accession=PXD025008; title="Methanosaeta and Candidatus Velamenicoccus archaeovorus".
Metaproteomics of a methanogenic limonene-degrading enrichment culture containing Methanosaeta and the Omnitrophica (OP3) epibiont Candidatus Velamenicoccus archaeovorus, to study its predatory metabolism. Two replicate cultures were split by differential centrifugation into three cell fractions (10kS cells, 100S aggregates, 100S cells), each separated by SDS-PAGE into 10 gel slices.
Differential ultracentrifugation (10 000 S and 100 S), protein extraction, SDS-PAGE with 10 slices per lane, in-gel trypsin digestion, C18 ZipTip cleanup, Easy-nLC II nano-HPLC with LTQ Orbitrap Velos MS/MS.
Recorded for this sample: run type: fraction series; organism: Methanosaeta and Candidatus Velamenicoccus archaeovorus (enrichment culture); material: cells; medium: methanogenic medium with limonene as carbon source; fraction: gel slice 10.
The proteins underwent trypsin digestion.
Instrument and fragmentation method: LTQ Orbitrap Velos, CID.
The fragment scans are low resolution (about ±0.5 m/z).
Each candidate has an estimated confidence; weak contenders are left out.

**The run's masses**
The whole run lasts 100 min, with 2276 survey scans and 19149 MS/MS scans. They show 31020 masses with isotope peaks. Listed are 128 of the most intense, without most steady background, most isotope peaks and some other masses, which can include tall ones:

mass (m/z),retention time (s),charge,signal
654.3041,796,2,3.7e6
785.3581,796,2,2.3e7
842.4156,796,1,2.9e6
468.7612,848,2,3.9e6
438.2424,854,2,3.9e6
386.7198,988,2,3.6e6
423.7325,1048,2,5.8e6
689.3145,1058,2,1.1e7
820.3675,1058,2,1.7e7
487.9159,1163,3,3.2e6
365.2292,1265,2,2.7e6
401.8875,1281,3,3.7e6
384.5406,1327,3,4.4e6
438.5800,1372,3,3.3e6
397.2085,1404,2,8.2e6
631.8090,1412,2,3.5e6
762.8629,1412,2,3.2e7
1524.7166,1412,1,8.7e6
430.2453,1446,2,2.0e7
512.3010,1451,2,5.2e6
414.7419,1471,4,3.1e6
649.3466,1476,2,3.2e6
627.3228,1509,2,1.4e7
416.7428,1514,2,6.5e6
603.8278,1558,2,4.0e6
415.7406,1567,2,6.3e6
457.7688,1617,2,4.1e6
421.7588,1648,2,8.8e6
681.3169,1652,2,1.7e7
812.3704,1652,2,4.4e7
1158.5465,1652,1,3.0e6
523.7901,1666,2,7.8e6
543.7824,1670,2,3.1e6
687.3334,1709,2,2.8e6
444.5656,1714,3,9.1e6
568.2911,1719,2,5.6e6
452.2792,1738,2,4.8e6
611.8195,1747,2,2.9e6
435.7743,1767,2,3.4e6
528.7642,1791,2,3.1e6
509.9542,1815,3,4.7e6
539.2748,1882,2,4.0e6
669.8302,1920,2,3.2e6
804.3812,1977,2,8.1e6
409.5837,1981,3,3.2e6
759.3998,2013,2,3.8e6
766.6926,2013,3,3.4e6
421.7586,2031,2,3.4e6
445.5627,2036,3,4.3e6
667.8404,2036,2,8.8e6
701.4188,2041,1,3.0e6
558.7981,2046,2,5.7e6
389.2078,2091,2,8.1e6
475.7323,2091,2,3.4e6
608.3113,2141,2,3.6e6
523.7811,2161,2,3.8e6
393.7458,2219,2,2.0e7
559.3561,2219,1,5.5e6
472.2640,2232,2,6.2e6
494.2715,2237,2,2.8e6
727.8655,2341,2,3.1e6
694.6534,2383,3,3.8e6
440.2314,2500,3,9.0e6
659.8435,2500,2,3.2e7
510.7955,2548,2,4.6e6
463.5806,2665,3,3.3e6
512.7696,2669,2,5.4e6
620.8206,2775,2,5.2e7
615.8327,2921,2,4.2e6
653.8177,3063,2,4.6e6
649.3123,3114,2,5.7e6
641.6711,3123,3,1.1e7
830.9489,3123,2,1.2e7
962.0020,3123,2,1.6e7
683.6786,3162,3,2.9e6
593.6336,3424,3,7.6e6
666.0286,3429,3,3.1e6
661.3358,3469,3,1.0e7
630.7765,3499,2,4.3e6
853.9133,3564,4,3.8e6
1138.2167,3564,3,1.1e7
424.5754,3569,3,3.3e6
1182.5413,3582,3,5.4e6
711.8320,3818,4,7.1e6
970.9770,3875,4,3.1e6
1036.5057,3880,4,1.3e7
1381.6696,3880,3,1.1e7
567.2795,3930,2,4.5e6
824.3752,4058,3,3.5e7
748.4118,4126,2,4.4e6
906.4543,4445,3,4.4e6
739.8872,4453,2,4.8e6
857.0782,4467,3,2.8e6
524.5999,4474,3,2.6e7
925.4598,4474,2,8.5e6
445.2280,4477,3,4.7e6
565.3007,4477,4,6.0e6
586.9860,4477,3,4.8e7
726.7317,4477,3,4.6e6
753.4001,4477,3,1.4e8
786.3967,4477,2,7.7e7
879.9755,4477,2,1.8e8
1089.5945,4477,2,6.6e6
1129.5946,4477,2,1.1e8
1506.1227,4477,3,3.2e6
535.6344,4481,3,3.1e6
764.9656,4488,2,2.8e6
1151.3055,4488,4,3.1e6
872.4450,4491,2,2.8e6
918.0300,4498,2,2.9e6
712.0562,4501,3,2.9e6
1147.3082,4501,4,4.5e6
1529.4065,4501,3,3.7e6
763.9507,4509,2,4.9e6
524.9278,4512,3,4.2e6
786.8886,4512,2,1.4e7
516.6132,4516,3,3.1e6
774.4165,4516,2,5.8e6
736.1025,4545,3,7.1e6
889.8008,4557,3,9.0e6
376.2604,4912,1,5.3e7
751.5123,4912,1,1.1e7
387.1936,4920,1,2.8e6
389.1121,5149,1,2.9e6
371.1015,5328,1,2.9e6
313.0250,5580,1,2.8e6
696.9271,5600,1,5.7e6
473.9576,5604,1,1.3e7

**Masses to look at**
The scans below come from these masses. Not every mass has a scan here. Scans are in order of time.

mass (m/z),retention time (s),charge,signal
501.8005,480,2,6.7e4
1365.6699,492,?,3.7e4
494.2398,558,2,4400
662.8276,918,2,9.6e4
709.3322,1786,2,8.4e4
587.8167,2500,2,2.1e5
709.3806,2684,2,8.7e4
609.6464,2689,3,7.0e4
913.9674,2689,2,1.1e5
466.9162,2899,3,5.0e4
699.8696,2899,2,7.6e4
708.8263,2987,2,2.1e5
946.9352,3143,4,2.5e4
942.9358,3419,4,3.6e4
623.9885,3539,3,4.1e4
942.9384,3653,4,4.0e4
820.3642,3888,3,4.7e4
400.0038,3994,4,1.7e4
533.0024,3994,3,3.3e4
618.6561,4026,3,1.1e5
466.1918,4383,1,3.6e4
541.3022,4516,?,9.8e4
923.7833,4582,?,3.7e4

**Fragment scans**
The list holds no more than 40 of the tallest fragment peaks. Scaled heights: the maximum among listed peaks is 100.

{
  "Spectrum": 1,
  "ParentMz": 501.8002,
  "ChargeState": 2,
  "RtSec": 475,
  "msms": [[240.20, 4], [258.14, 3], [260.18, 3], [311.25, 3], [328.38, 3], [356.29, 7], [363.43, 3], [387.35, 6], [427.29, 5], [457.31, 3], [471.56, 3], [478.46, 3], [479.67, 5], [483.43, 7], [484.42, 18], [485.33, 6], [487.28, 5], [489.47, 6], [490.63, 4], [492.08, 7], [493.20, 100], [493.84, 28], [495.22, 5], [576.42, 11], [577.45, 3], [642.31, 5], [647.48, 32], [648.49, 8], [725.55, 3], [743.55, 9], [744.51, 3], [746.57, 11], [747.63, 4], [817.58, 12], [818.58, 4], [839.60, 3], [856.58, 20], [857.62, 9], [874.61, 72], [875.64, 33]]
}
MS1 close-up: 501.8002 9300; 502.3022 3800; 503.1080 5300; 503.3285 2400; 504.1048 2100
Likeliest peptide: KGAVASQTLK (firm)
Ions assigned: 493.20 (precursor-H2O 2+) | 874.61 (y9) | 875.64 (y9 13C) | 647.48 (y6) | 856.58 (b9) | 817.58 (y8) | 746.57 (y7) | 576.42 (y5) | 857.62 (b9 13C) | 743.55 (b8) | 648.49 (y6 13C) | 356.29 (b4) | 489.47 (y4) | 642.31 (b7) | 427.29 (b5) | 747.63 (y7 13C) | 818.58 (y8 13C) | 240.20 (b3-NH3) | 260.18 (y2) | 744.51 (b8 13C) | 725.55 (b8-H2O) | 577.45 (y5 13C) | 839.60 (b9-NH3) | 328.38 (a4)

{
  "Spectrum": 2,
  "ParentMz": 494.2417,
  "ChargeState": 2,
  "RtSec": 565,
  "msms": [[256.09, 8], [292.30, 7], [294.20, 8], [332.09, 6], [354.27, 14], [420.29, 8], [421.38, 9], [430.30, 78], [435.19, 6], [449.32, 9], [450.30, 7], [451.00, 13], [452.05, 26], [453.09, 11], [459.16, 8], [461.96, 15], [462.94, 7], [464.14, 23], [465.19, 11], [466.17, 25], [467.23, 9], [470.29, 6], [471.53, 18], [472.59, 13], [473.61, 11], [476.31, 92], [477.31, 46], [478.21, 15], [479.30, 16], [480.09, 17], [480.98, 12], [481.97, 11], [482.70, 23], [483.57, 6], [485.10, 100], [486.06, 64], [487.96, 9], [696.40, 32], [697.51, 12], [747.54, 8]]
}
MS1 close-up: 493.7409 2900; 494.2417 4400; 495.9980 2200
Likeliest peptide: YKYEQEK (fair)
Ions assigned: 485.10 (precursor-H2O 2+) | 696.40 (y5) | 697.51 (y5 13C) | 292.30 (b2)

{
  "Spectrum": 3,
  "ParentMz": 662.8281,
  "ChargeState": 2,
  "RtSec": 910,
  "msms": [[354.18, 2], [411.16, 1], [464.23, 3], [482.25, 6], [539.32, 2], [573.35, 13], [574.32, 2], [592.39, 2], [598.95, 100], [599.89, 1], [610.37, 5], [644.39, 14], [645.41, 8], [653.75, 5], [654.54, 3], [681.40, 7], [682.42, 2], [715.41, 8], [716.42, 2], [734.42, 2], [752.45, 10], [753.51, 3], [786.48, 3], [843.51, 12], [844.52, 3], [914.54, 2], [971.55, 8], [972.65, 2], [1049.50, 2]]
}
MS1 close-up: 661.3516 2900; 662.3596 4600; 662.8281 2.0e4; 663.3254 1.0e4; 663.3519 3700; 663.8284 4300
Likeliest peptide: GAPGAGAGAAAPAEEK (firm)
Ions assigned: 598.95 (y14 2+) | 644.39 (y6) | 573.35 (y5) | 843.51 (y9) | 752.45 (b11) | 971.55 (y11) | 715.41 (y7) | 645.41 (y6 13C) | 681.40 (b10) | 482.25 (b7) | 610.37 (b9) | 844.52 (y9 13C) | 786.48 (y8) | 464.23 (b7-H2O) | 753.51 (b11 13C) | 914.54 (y10) | 539.32 (b8) | 354.18 (b5) | 972.65 (y11 13C) | 734.42 (b11-H2O) | 716.42 (y7 13C) | 592.39 (b9-H2O) | 1049.50 (b14) | 682.42 (b10 13C) | 574.32 (y5 13C)

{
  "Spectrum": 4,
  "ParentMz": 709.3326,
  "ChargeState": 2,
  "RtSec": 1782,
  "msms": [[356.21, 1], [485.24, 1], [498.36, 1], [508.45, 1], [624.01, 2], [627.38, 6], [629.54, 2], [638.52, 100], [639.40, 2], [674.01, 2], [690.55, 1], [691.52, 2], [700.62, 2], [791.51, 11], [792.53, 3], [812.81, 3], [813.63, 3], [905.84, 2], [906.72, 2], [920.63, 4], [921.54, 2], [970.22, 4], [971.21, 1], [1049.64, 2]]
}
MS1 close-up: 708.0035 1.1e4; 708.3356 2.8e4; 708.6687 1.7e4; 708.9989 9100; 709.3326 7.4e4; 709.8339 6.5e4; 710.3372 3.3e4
Likeliest peptide: AAPEEEPADAYVR (firm)
Ions assigned: 638.52 (y11 2+) | 791.51 (y7) | 627.38 (b6) | 920.63 (y8) | 792.53 (y7 13C) | 629.54 (y11-H2O 2+) | 1049.64 (y9) | 921.54 (y8 13C) | 498.36 (b5) | 508.45 (y4)

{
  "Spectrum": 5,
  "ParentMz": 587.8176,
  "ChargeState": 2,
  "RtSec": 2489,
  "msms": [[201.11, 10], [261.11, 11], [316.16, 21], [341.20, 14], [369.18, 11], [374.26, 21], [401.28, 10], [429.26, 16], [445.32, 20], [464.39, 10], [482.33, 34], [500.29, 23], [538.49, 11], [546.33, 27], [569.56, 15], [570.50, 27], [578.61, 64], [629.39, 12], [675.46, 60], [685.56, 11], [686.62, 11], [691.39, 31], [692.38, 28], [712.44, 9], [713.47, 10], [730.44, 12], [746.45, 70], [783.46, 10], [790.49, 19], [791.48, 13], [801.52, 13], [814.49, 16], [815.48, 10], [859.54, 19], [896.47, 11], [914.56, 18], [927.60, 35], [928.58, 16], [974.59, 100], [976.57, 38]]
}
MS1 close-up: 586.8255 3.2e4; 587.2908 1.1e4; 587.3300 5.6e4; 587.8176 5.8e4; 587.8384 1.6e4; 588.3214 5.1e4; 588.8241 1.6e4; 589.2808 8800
Likeliest peptide: SIDLAETALNK (firm)
Ions assigned: 974.59 (y9) | 746.45 (y7) | 578.61 (precursor-H2O 2+) | 675.46 (y6) | 482.33 (b5-H2O) | 546.33 (y5) | 500.29 (b5) | 374.26 (y3) | 316.16 (b3) | 445.32 (y4) | 859.54 (y8) | 914.56 (b9) | 429.26 (b4) | 801.52 (b8) | 730.44 (b7) | 629.39 (b6) | 896.47 (b9-H2O) | 261.11 (y2) | 201.11 (b2) | 401.28 (a4) | 783.46 (b8-H2O) | 712.44 (b7-H2O)

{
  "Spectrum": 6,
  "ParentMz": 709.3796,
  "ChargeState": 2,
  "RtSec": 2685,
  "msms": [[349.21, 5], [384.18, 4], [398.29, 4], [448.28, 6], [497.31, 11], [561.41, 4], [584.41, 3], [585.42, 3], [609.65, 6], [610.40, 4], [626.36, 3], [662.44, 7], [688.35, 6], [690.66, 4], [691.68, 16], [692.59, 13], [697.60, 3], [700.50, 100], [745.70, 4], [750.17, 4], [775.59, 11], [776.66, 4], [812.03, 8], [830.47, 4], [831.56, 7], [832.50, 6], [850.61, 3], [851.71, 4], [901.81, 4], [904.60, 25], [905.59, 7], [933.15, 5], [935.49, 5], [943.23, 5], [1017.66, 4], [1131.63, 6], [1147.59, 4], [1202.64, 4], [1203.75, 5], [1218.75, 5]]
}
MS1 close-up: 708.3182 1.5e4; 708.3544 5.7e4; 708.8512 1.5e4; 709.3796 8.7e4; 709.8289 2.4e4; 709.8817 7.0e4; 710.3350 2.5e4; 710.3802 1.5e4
Likeliest peptide: QGTNIELTIVSDK (firm)
Ions assigned: 700.50 (precursor-H2O 2+) | 904.60 (y8) | 775.59 (y7) | 497.31 (b5-NH3) | 662.44 (y6) | 905.59 (y8 13C) | 1131.63 (y10) | 448.28 (y4) | 349.21 (y3) | 561.41 (y5) | 776.66 (y7 13C) | 1017.66 (y9) | 384.18 (b4-NH3) | 626.36 (b6-NH3)

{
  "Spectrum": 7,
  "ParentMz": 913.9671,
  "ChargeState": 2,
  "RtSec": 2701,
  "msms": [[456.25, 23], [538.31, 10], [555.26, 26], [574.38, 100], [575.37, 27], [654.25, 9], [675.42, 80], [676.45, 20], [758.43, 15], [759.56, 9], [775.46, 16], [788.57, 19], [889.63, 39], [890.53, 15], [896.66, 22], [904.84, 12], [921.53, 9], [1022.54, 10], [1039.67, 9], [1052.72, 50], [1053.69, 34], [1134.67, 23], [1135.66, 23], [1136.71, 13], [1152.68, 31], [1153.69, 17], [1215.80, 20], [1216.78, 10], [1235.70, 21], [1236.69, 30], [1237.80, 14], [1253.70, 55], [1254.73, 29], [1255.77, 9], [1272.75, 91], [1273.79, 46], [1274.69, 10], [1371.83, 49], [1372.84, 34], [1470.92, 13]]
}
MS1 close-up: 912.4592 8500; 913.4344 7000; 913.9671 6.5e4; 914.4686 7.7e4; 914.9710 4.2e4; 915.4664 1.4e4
Likeliest peptide: NNQVVGYYTLTPGSVSK (firm)
Ions assigned: 574.38 (y6) | 1272.75 (y12) | 675.42 (y7) | 1253.70 (b11) | 1052.72 (y10) | 1371.83 (y13) | 1273.79 (y12 13C) | 889.63 (y9) | 1053.69 (y10 13C) | 1372.84 (y13 13C) | 1152.68 (b10) | 1236.69 (b11-NH3) | 575.37 (y6 13C) | 555.26 (b5) | 1135.66 (b10-NH3) | 1134.67 (b10-H2O) | 456.25 (b4) | 1235.70 (b11-H2O) | 676.45 (y7 13C) | 1215.80 (y11) | 788.57 (y8) | 1153.69 (b10 13C) | 775.46 (b7) | 758.43 (b7-NH3) | 890.53 (y9 13C) | 1237.80 (b11-NH3 13C) | 1470.92 (y14) | 1136.71 (b10-NH3 13C) | 538.31 (b5-NH3) | 1216.78 (y11 13C) | 1022.54 (b9-NH3) | 1039.67 (b9) | 921.53 (b8-NH3) | 759.56 (b7-NH3 13C)

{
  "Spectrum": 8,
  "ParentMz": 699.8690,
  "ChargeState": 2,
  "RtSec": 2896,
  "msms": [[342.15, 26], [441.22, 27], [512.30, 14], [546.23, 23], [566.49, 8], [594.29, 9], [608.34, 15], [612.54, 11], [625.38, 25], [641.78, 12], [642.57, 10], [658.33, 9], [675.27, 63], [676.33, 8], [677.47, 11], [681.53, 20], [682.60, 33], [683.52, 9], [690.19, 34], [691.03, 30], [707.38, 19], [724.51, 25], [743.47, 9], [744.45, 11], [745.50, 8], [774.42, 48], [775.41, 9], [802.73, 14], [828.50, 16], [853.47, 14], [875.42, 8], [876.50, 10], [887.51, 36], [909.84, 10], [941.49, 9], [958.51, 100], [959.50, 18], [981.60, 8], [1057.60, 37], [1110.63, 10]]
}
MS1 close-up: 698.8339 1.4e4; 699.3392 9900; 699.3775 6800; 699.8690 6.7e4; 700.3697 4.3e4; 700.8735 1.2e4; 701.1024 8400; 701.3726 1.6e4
Likeliest peptide: NNLVALVEQENR (firm)
Ions assigned: 958.51 (y8) | 675.27 (y5) | 774.42 (y6) | 1057.60 (y9) | 887.51 (y7) | 441.22 (b4) | 342.15 (b3) | 625.38 (b6) | 724.51 (b7) | 546.23 (y4) | 707.38 (b7-NH3) | 959.50 (y8 13C) | 608.34 (b6-NH3) | 853.47 (b8) | 512.30 (b5) | 1110.63 (b10) | 775.41 (y6 13C) | 658.33 (y5-NH3) | 941.49 (y8-NH3) | 676.33 (y5 13C) | 981.60 (b9)

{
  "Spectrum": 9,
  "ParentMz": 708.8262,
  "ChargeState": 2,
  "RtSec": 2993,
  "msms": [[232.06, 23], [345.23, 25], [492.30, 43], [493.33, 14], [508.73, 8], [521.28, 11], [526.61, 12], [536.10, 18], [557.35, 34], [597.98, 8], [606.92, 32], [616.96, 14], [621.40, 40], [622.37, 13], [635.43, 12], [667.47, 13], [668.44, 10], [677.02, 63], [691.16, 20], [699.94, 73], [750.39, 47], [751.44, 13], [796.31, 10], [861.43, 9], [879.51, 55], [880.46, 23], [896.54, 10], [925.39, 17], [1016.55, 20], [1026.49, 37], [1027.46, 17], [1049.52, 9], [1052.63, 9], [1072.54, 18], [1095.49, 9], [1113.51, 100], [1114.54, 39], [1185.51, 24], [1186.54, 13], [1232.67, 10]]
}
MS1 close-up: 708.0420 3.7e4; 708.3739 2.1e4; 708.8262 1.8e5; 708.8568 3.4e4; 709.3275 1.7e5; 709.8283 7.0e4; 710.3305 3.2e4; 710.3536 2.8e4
Likeliest peptide: FGVSM[+15.9949]EEEFLGR (firm)
Ions assigned: 1113.51 (y9) | 699.94 (precursor-H2O 2+) | 879.51 (y7) | 750.39 (y6) | 492.30 (y4) | 621.40 (y5) | 1114.54 (y9 13C) | 1026.49 (y8) | 557.35 (y9 2+) | 606.92 (y10 2+) | 345.23 (y3) | 1185.51 (b10) | 232.06 (y2) | 880.46 (y7 13C) | 1072.54 (b9) | 925.39 (b8) | 1027.46 (y8 13C) | 493.33 (y4 13C) | 751.44 (y6 13C) | 622.37 (y5 13C) | 1186.54 (b10 13C) | 635.43 (y11 2+) | 796.31 (b7) | 861.43 (y7-H2O) | 1095.49 (y9-H2O) | 597.98 (y10-H2O 2+)

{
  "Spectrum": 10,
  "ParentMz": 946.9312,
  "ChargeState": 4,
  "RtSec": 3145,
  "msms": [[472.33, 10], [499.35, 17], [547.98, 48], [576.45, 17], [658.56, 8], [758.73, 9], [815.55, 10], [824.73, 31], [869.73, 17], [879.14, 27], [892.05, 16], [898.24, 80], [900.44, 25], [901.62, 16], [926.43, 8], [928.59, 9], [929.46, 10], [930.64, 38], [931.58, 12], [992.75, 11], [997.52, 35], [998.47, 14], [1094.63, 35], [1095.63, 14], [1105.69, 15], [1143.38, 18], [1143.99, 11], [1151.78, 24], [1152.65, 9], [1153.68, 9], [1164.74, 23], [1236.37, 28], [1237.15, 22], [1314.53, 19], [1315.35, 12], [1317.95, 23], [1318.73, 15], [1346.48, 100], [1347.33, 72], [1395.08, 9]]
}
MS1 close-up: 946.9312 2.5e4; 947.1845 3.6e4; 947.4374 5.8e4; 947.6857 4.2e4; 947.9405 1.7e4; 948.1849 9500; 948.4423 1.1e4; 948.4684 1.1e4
Likeliest peptide: FM[+15.9949]ELLEEIHGSGRPGEGQGPM[+15.9949]GEYGPPPSEDLPSR (good)
Ions assigned: 1346.48 (b25 2+) | 547.98 (y10 2+) | 1094.63 (y10) | 997.52 (y9) | 824.73 (b23 3+ or y15 2+) | 1236.37 (b23 2+) | 879.14 (b24 3+) | 900.44 (y8) | 1151.78 (y11) | 1317.95 (b24 2+) | 1314.53 (y12 or y26 2+) | 1143.38 (b21 2+) | 576.45 (y11 2+) | 499.35 (y9 2+) | 1095.63 (y10 13C) | 998.47 (y9 13C) | 992.75 (b18 2+) | 472.33 (y4) | 928.59 (b17 2+) | 1152.65 (y11 13C) | 758.73 (b13 2+) | 1395.08 (b26 2+)

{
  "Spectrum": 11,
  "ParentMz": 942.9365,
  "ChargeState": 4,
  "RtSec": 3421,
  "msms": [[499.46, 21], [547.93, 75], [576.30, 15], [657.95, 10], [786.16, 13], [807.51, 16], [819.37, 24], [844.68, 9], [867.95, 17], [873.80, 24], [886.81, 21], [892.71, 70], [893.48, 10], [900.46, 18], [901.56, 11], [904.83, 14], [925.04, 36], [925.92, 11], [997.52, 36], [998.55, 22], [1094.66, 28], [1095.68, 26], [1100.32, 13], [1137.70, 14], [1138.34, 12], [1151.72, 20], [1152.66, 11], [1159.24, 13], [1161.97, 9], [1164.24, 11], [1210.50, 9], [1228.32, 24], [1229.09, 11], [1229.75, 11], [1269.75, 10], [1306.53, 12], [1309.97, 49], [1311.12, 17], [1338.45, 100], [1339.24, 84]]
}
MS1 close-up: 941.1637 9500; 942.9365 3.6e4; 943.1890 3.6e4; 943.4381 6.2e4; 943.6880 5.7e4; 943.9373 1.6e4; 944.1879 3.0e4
Compared with scan 10, this peptide measures about 15.98 Da lighter. Shared peaks include scan 10's y8, y9, y9 2+, y10, y10 2+, y11 and y11 2+. Moved by the same mass, divided by the ion's charge: that scan's b23 2+ to 1228.32, b24 2+ to 1309.97, b24 3+ to 873.80, b25 2+ to 1338.45.
Likeliest peptide: FM[+15.9949]ELLEEIHGSGRPGEGQGPMGEYGPPPSEDLPSR (tentative); else FMELLEEIHGSGRPGEGQGPM[+15.9949]GEYGPPPSEDLPSR (speculative)
Too few site-determining ions to place the modification firmly.
Ions assigned for the leading candidate: 1338.45 (b25 2+) | 547.93 (y10 2+) | 892.71 (b25 3+) | 1309.97 (b24 2+) | 925.04 (b26 3+) | 997.52 (y9) | 1094.66 (y10) | 819.37 (b23 3+) | 873.80 (b24 3+) | 1228.32 (b23 2+) | 998.55 (y9 13C) | 499.46 (y9 2+) | 1151.72 (y11) | 900.46 (y8) | 576.30 (y11 2+) | 1137.70 (b32 3+) | 1159.24 (y33 3+) | 1306.53 (y26 2+) | 901.56 (y8 13C) | 1152.66 (y11 13C) | 657.95 (y12 2+)

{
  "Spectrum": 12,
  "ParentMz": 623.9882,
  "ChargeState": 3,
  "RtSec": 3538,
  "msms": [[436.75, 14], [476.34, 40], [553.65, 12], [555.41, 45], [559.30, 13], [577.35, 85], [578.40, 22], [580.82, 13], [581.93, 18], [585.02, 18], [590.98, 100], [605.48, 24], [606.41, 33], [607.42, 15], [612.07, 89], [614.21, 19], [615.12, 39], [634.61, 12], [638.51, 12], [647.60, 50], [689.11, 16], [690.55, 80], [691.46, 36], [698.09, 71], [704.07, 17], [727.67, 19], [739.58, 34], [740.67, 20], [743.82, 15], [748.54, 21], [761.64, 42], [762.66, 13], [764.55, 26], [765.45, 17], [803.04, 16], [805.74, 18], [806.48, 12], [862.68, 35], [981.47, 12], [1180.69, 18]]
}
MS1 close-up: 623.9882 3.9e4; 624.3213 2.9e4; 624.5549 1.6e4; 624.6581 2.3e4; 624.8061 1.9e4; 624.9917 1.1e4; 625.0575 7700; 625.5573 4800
Likeliest peptide: KIM[+15.9949]DFLSEEAITTDLK (firm)
Ions assigned: 590.98 (b10 2+) | 577.35 (y5) | 690.55 (y6) | 698.09 (b12 2+) | 647.60 (b11 2+) | 555.41 (b9 2+) | 761.64 (y7) | 476.34 (y4) | 691.46 (y6 13C) | 862.68 (b15 2+) | 739.58 (b13-H2O 2+) | 764.55 (b6) | 578.40 (y5 13C) | 748.54 (b13 2+) | 1180.69 (b10) | 581.93 (b10-H2O 2+) | 765.45 (b6 13C) | 689.11 (b12-H2O 2+) | 762.66 (y7 13C) | 638.51 (b11-H2O 2+)

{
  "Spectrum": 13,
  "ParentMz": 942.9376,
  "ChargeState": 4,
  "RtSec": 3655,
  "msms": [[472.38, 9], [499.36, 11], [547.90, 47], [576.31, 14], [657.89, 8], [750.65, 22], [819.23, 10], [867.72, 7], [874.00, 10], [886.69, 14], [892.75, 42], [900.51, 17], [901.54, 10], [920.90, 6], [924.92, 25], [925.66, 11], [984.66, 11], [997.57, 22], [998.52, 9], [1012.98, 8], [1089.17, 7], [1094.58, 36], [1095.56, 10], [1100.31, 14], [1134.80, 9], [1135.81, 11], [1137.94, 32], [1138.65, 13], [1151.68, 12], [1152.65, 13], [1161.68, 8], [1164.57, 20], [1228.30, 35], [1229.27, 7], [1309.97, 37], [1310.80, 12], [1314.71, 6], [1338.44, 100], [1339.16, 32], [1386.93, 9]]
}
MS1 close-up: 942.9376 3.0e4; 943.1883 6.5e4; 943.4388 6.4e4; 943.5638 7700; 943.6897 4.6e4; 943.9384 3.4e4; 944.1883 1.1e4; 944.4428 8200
Compared with scan 10, the neutral mass is about 15.97 Da lighter. Recurring here: scan 10's y4, y8, y9, y9 2+, y10, y10 2+, y11 and y11 2+. Moved by the same mass, divided by the ion's charge: scan 10's b13 2+ to 750.65, b17 2+ to 920.90, b18 2+ to 984.66, b23 2+ to 1228.30, b24 2+ to 1309.97.
Likeliest peptide: FMELLEEIHGSGRPGEGQGPM[+15.9949]GEYGPPPSEDLPSR (good)
Ions assigned: 1338.44 (b25 2+) | 547.90 (y10 2+) | 1309.97 (b24 2+) | 1094.58 (y10) | 1228.30 (b23 2+) | 1137.94 (b32 3+) | 924.92 (b26 3+) | 997.57 (y9) | 750.65 (b13 2+) | 900.51 (y8) | 576.31 (y11 2+) | 1151.68 (y11) | 1135.81 (y22 2+) | 984.66 (b18 2+) | 499.36 (y9 2+) | 1095.56 (y10 13C) | 819.23 (b23 3+) | 998.52 (y9 13C) | 1386.93 (b26 2+) | 472.38 (y4) | 657.89 (y12 2+) | 1012.98 (b19 2+) | 920.90 (b17 2+) | 1314.71 (y12)

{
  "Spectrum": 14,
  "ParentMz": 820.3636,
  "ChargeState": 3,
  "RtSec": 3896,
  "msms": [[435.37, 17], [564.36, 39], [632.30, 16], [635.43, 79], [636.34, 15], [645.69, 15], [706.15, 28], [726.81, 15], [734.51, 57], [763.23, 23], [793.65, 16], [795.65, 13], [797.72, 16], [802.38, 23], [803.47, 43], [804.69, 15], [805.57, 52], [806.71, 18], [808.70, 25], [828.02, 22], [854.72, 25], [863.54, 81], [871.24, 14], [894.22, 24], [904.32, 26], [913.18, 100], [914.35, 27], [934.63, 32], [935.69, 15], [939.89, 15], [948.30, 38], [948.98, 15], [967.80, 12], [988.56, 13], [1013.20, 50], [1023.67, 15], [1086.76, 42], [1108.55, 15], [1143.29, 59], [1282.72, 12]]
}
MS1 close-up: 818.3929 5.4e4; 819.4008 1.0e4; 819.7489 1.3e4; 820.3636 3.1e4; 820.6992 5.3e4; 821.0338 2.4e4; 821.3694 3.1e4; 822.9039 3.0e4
Likeliest peptide: YASYFSM[+15.9949]QNSSNEEAVAEFLR (firm)
Ions assigned: 913.18 (b16 2+) | 863.54 (b15 2+) | 635.43 (y5) | 1143.29 (b20 2+) | 734.51 (y6) | 805.57 (y7) | 1013.20 (b18 2+) | 1086.76 (b19 2+) | 564.36 (y4) | 948.30 (b17 2+) | 934.63 (y8) | 763.23 (b13 2+) | 828.02 (b14 2+) | 806.71 (y7 13C) | 435.37 (y3) | 797.72 (y14 2+) | 632.30 (b5) | 1108.55 (b9) | 636.34 (y5 13C) | 935.69 (y8 13C) | 871.24 (y15 2+) | 1282.72 (b11)

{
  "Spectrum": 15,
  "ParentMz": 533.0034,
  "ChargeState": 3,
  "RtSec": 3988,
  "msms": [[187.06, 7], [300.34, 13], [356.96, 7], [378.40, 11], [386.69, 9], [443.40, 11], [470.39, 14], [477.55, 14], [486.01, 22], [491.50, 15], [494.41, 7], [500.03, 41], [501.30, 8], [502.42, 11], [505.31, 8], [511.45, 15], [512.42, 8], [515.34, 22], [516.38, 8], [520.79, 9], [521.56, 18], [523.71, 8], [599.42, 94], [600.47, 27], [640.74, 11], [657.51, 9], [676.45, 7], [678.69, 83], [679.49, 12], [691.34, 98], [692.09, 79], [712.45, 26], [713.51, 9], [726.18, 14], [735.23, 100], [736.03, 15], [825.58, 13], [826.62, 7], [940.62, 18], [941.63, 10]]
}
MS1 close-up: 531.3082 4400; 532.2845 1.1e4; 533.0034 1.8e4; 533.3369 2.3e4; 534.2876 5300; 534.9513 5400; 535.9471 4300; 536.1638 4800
Likeliest peptide: KISSIKDLLPLLEK (firm)
Ions assigned: 735.23 (y13 2+) | 599.42 (y5) | 678.69 (y12 2+) | 500.03 (b9 2+) | 600.47 (y5 13C) | 712.45 (y6) | 940.62 (y8) | 511.45 (b5-H2O) | 726.18 (b13 2+ or y13-H2O 2+) | 825.58 (y7) | 300.34 (y5 2+) | 443.40 (b8 2+) | 502.42 (y4) | 941.63 (y8 13C) | 657.51 (b6) | 713.51 (y6 13C) | 386.69 (b7 2+) | 501.30 (a5) | 826.62 (y7 13C)

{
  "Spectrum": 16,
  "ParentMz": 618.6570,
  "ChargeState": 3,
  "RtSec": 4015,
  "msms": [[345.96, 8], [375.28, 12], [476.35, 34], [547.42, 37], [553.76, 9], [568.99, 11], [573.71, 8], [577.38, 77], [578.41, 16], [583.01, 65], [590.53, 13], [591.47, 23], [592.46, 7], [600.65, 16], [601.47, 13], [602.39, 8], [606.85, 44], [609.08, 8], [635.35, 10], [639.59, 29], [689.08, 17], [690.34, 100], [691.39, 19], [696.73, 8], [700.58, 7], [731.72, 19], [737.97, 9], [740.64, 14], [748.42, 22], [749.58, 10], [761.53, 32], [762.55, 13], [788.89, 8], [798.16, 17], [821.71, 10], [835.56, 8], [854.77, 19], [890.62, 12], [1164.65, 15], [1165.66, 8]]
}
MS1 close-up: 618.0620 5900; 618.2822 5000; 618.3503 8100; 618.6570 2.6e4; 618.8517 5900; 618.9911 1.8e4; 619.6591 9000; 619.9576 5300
Relative to scan 12, this peptide measures about 15.99 Da lighter. The peaks in common include that scan's y4, y5 and y7. Shifted by that mass, divided by the ion's charge: that scan's b6 to 748.42, b9 2+ to 547.42, b10 to 1164.65, b10 2+ to 583.01, b11 2+ to 639.59.
Likeliest peptide: KIMDFLSEEAITTDLK (firm)
Ions assigned: 690.34 (y6 or b12 2+) | 577.38 (y5) | 583.01 (b10 2+) | 547.42 (b9 2+) | 476.35 (y4) | 761.53 (y7) | 639.59 (b11 2+) | 748.42 (b6) | 854.77 (b15 2+ or y15-H2O 2+) | 798.16 (b14 2+ or y14-H2O 2+) | 578.41 (y5 13C) | 1164.65 (b10) | 740.64 (b13 2+) | 762.55 (y7 13C) | 375.28 (y3) | 890.62 (y8) | 635.35 (b5) | 749.58 (b6 13C) | 553.76 (y10 2+) | 835.56 (b7) | 345.96 (y6 2+) | 1165.66 (b10 13C) | 788.89 (b14-H2O 2+)

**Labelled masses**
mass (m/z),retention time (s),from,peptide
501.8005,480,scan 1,KGAVASQTLK
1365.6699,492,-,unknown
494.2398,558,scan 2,YKYEQEK (uncertain)
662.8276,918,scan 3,GAPGAGAGAAAPAEEK
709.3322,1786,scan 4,AAPEEEPADAYVR
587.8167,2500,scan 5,SIDLAETALNK
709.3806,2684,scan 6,QGTNIELTIVSDK
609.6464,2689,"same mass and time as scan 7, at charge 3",NNQVVGYYTLTPGSVSK
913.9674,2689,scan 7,NNQVVGYYTLTPGSVSK
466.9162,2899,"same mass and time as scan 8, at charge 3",NNLVALVEQENR
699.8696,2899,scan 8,NNLVALVEQENR
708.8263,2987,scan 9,FGVSM[+15.9949]EEEFLGR
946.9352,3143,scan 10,FM[+15.9949]ELLEEIHGSGRPGEGQGPM[+15.9949]GEYGPPPSEDLPSR
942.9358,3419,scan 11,FM[+15.9949]ELLEEIHGSGRPGEGQGPMGEYGPPPSEDLPSR (site uncertain)
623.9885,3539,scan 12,KIM[+15.9949]DFLSEEAITTDLK
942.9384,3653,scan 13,FMELLEEIHGSGRPGEGQGPM[+15.9949]GEYGPPPSEDLPSR
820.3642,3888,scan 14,YASYFSM[+15.9949]QNSSNEEAVAEFLR
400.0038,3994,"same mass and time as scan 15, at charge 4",KISSIKDLLPLLEK
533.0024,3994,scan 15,KISSIKDLLPLLEK
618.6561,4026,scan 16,KIMDFLSEEAITTDLK
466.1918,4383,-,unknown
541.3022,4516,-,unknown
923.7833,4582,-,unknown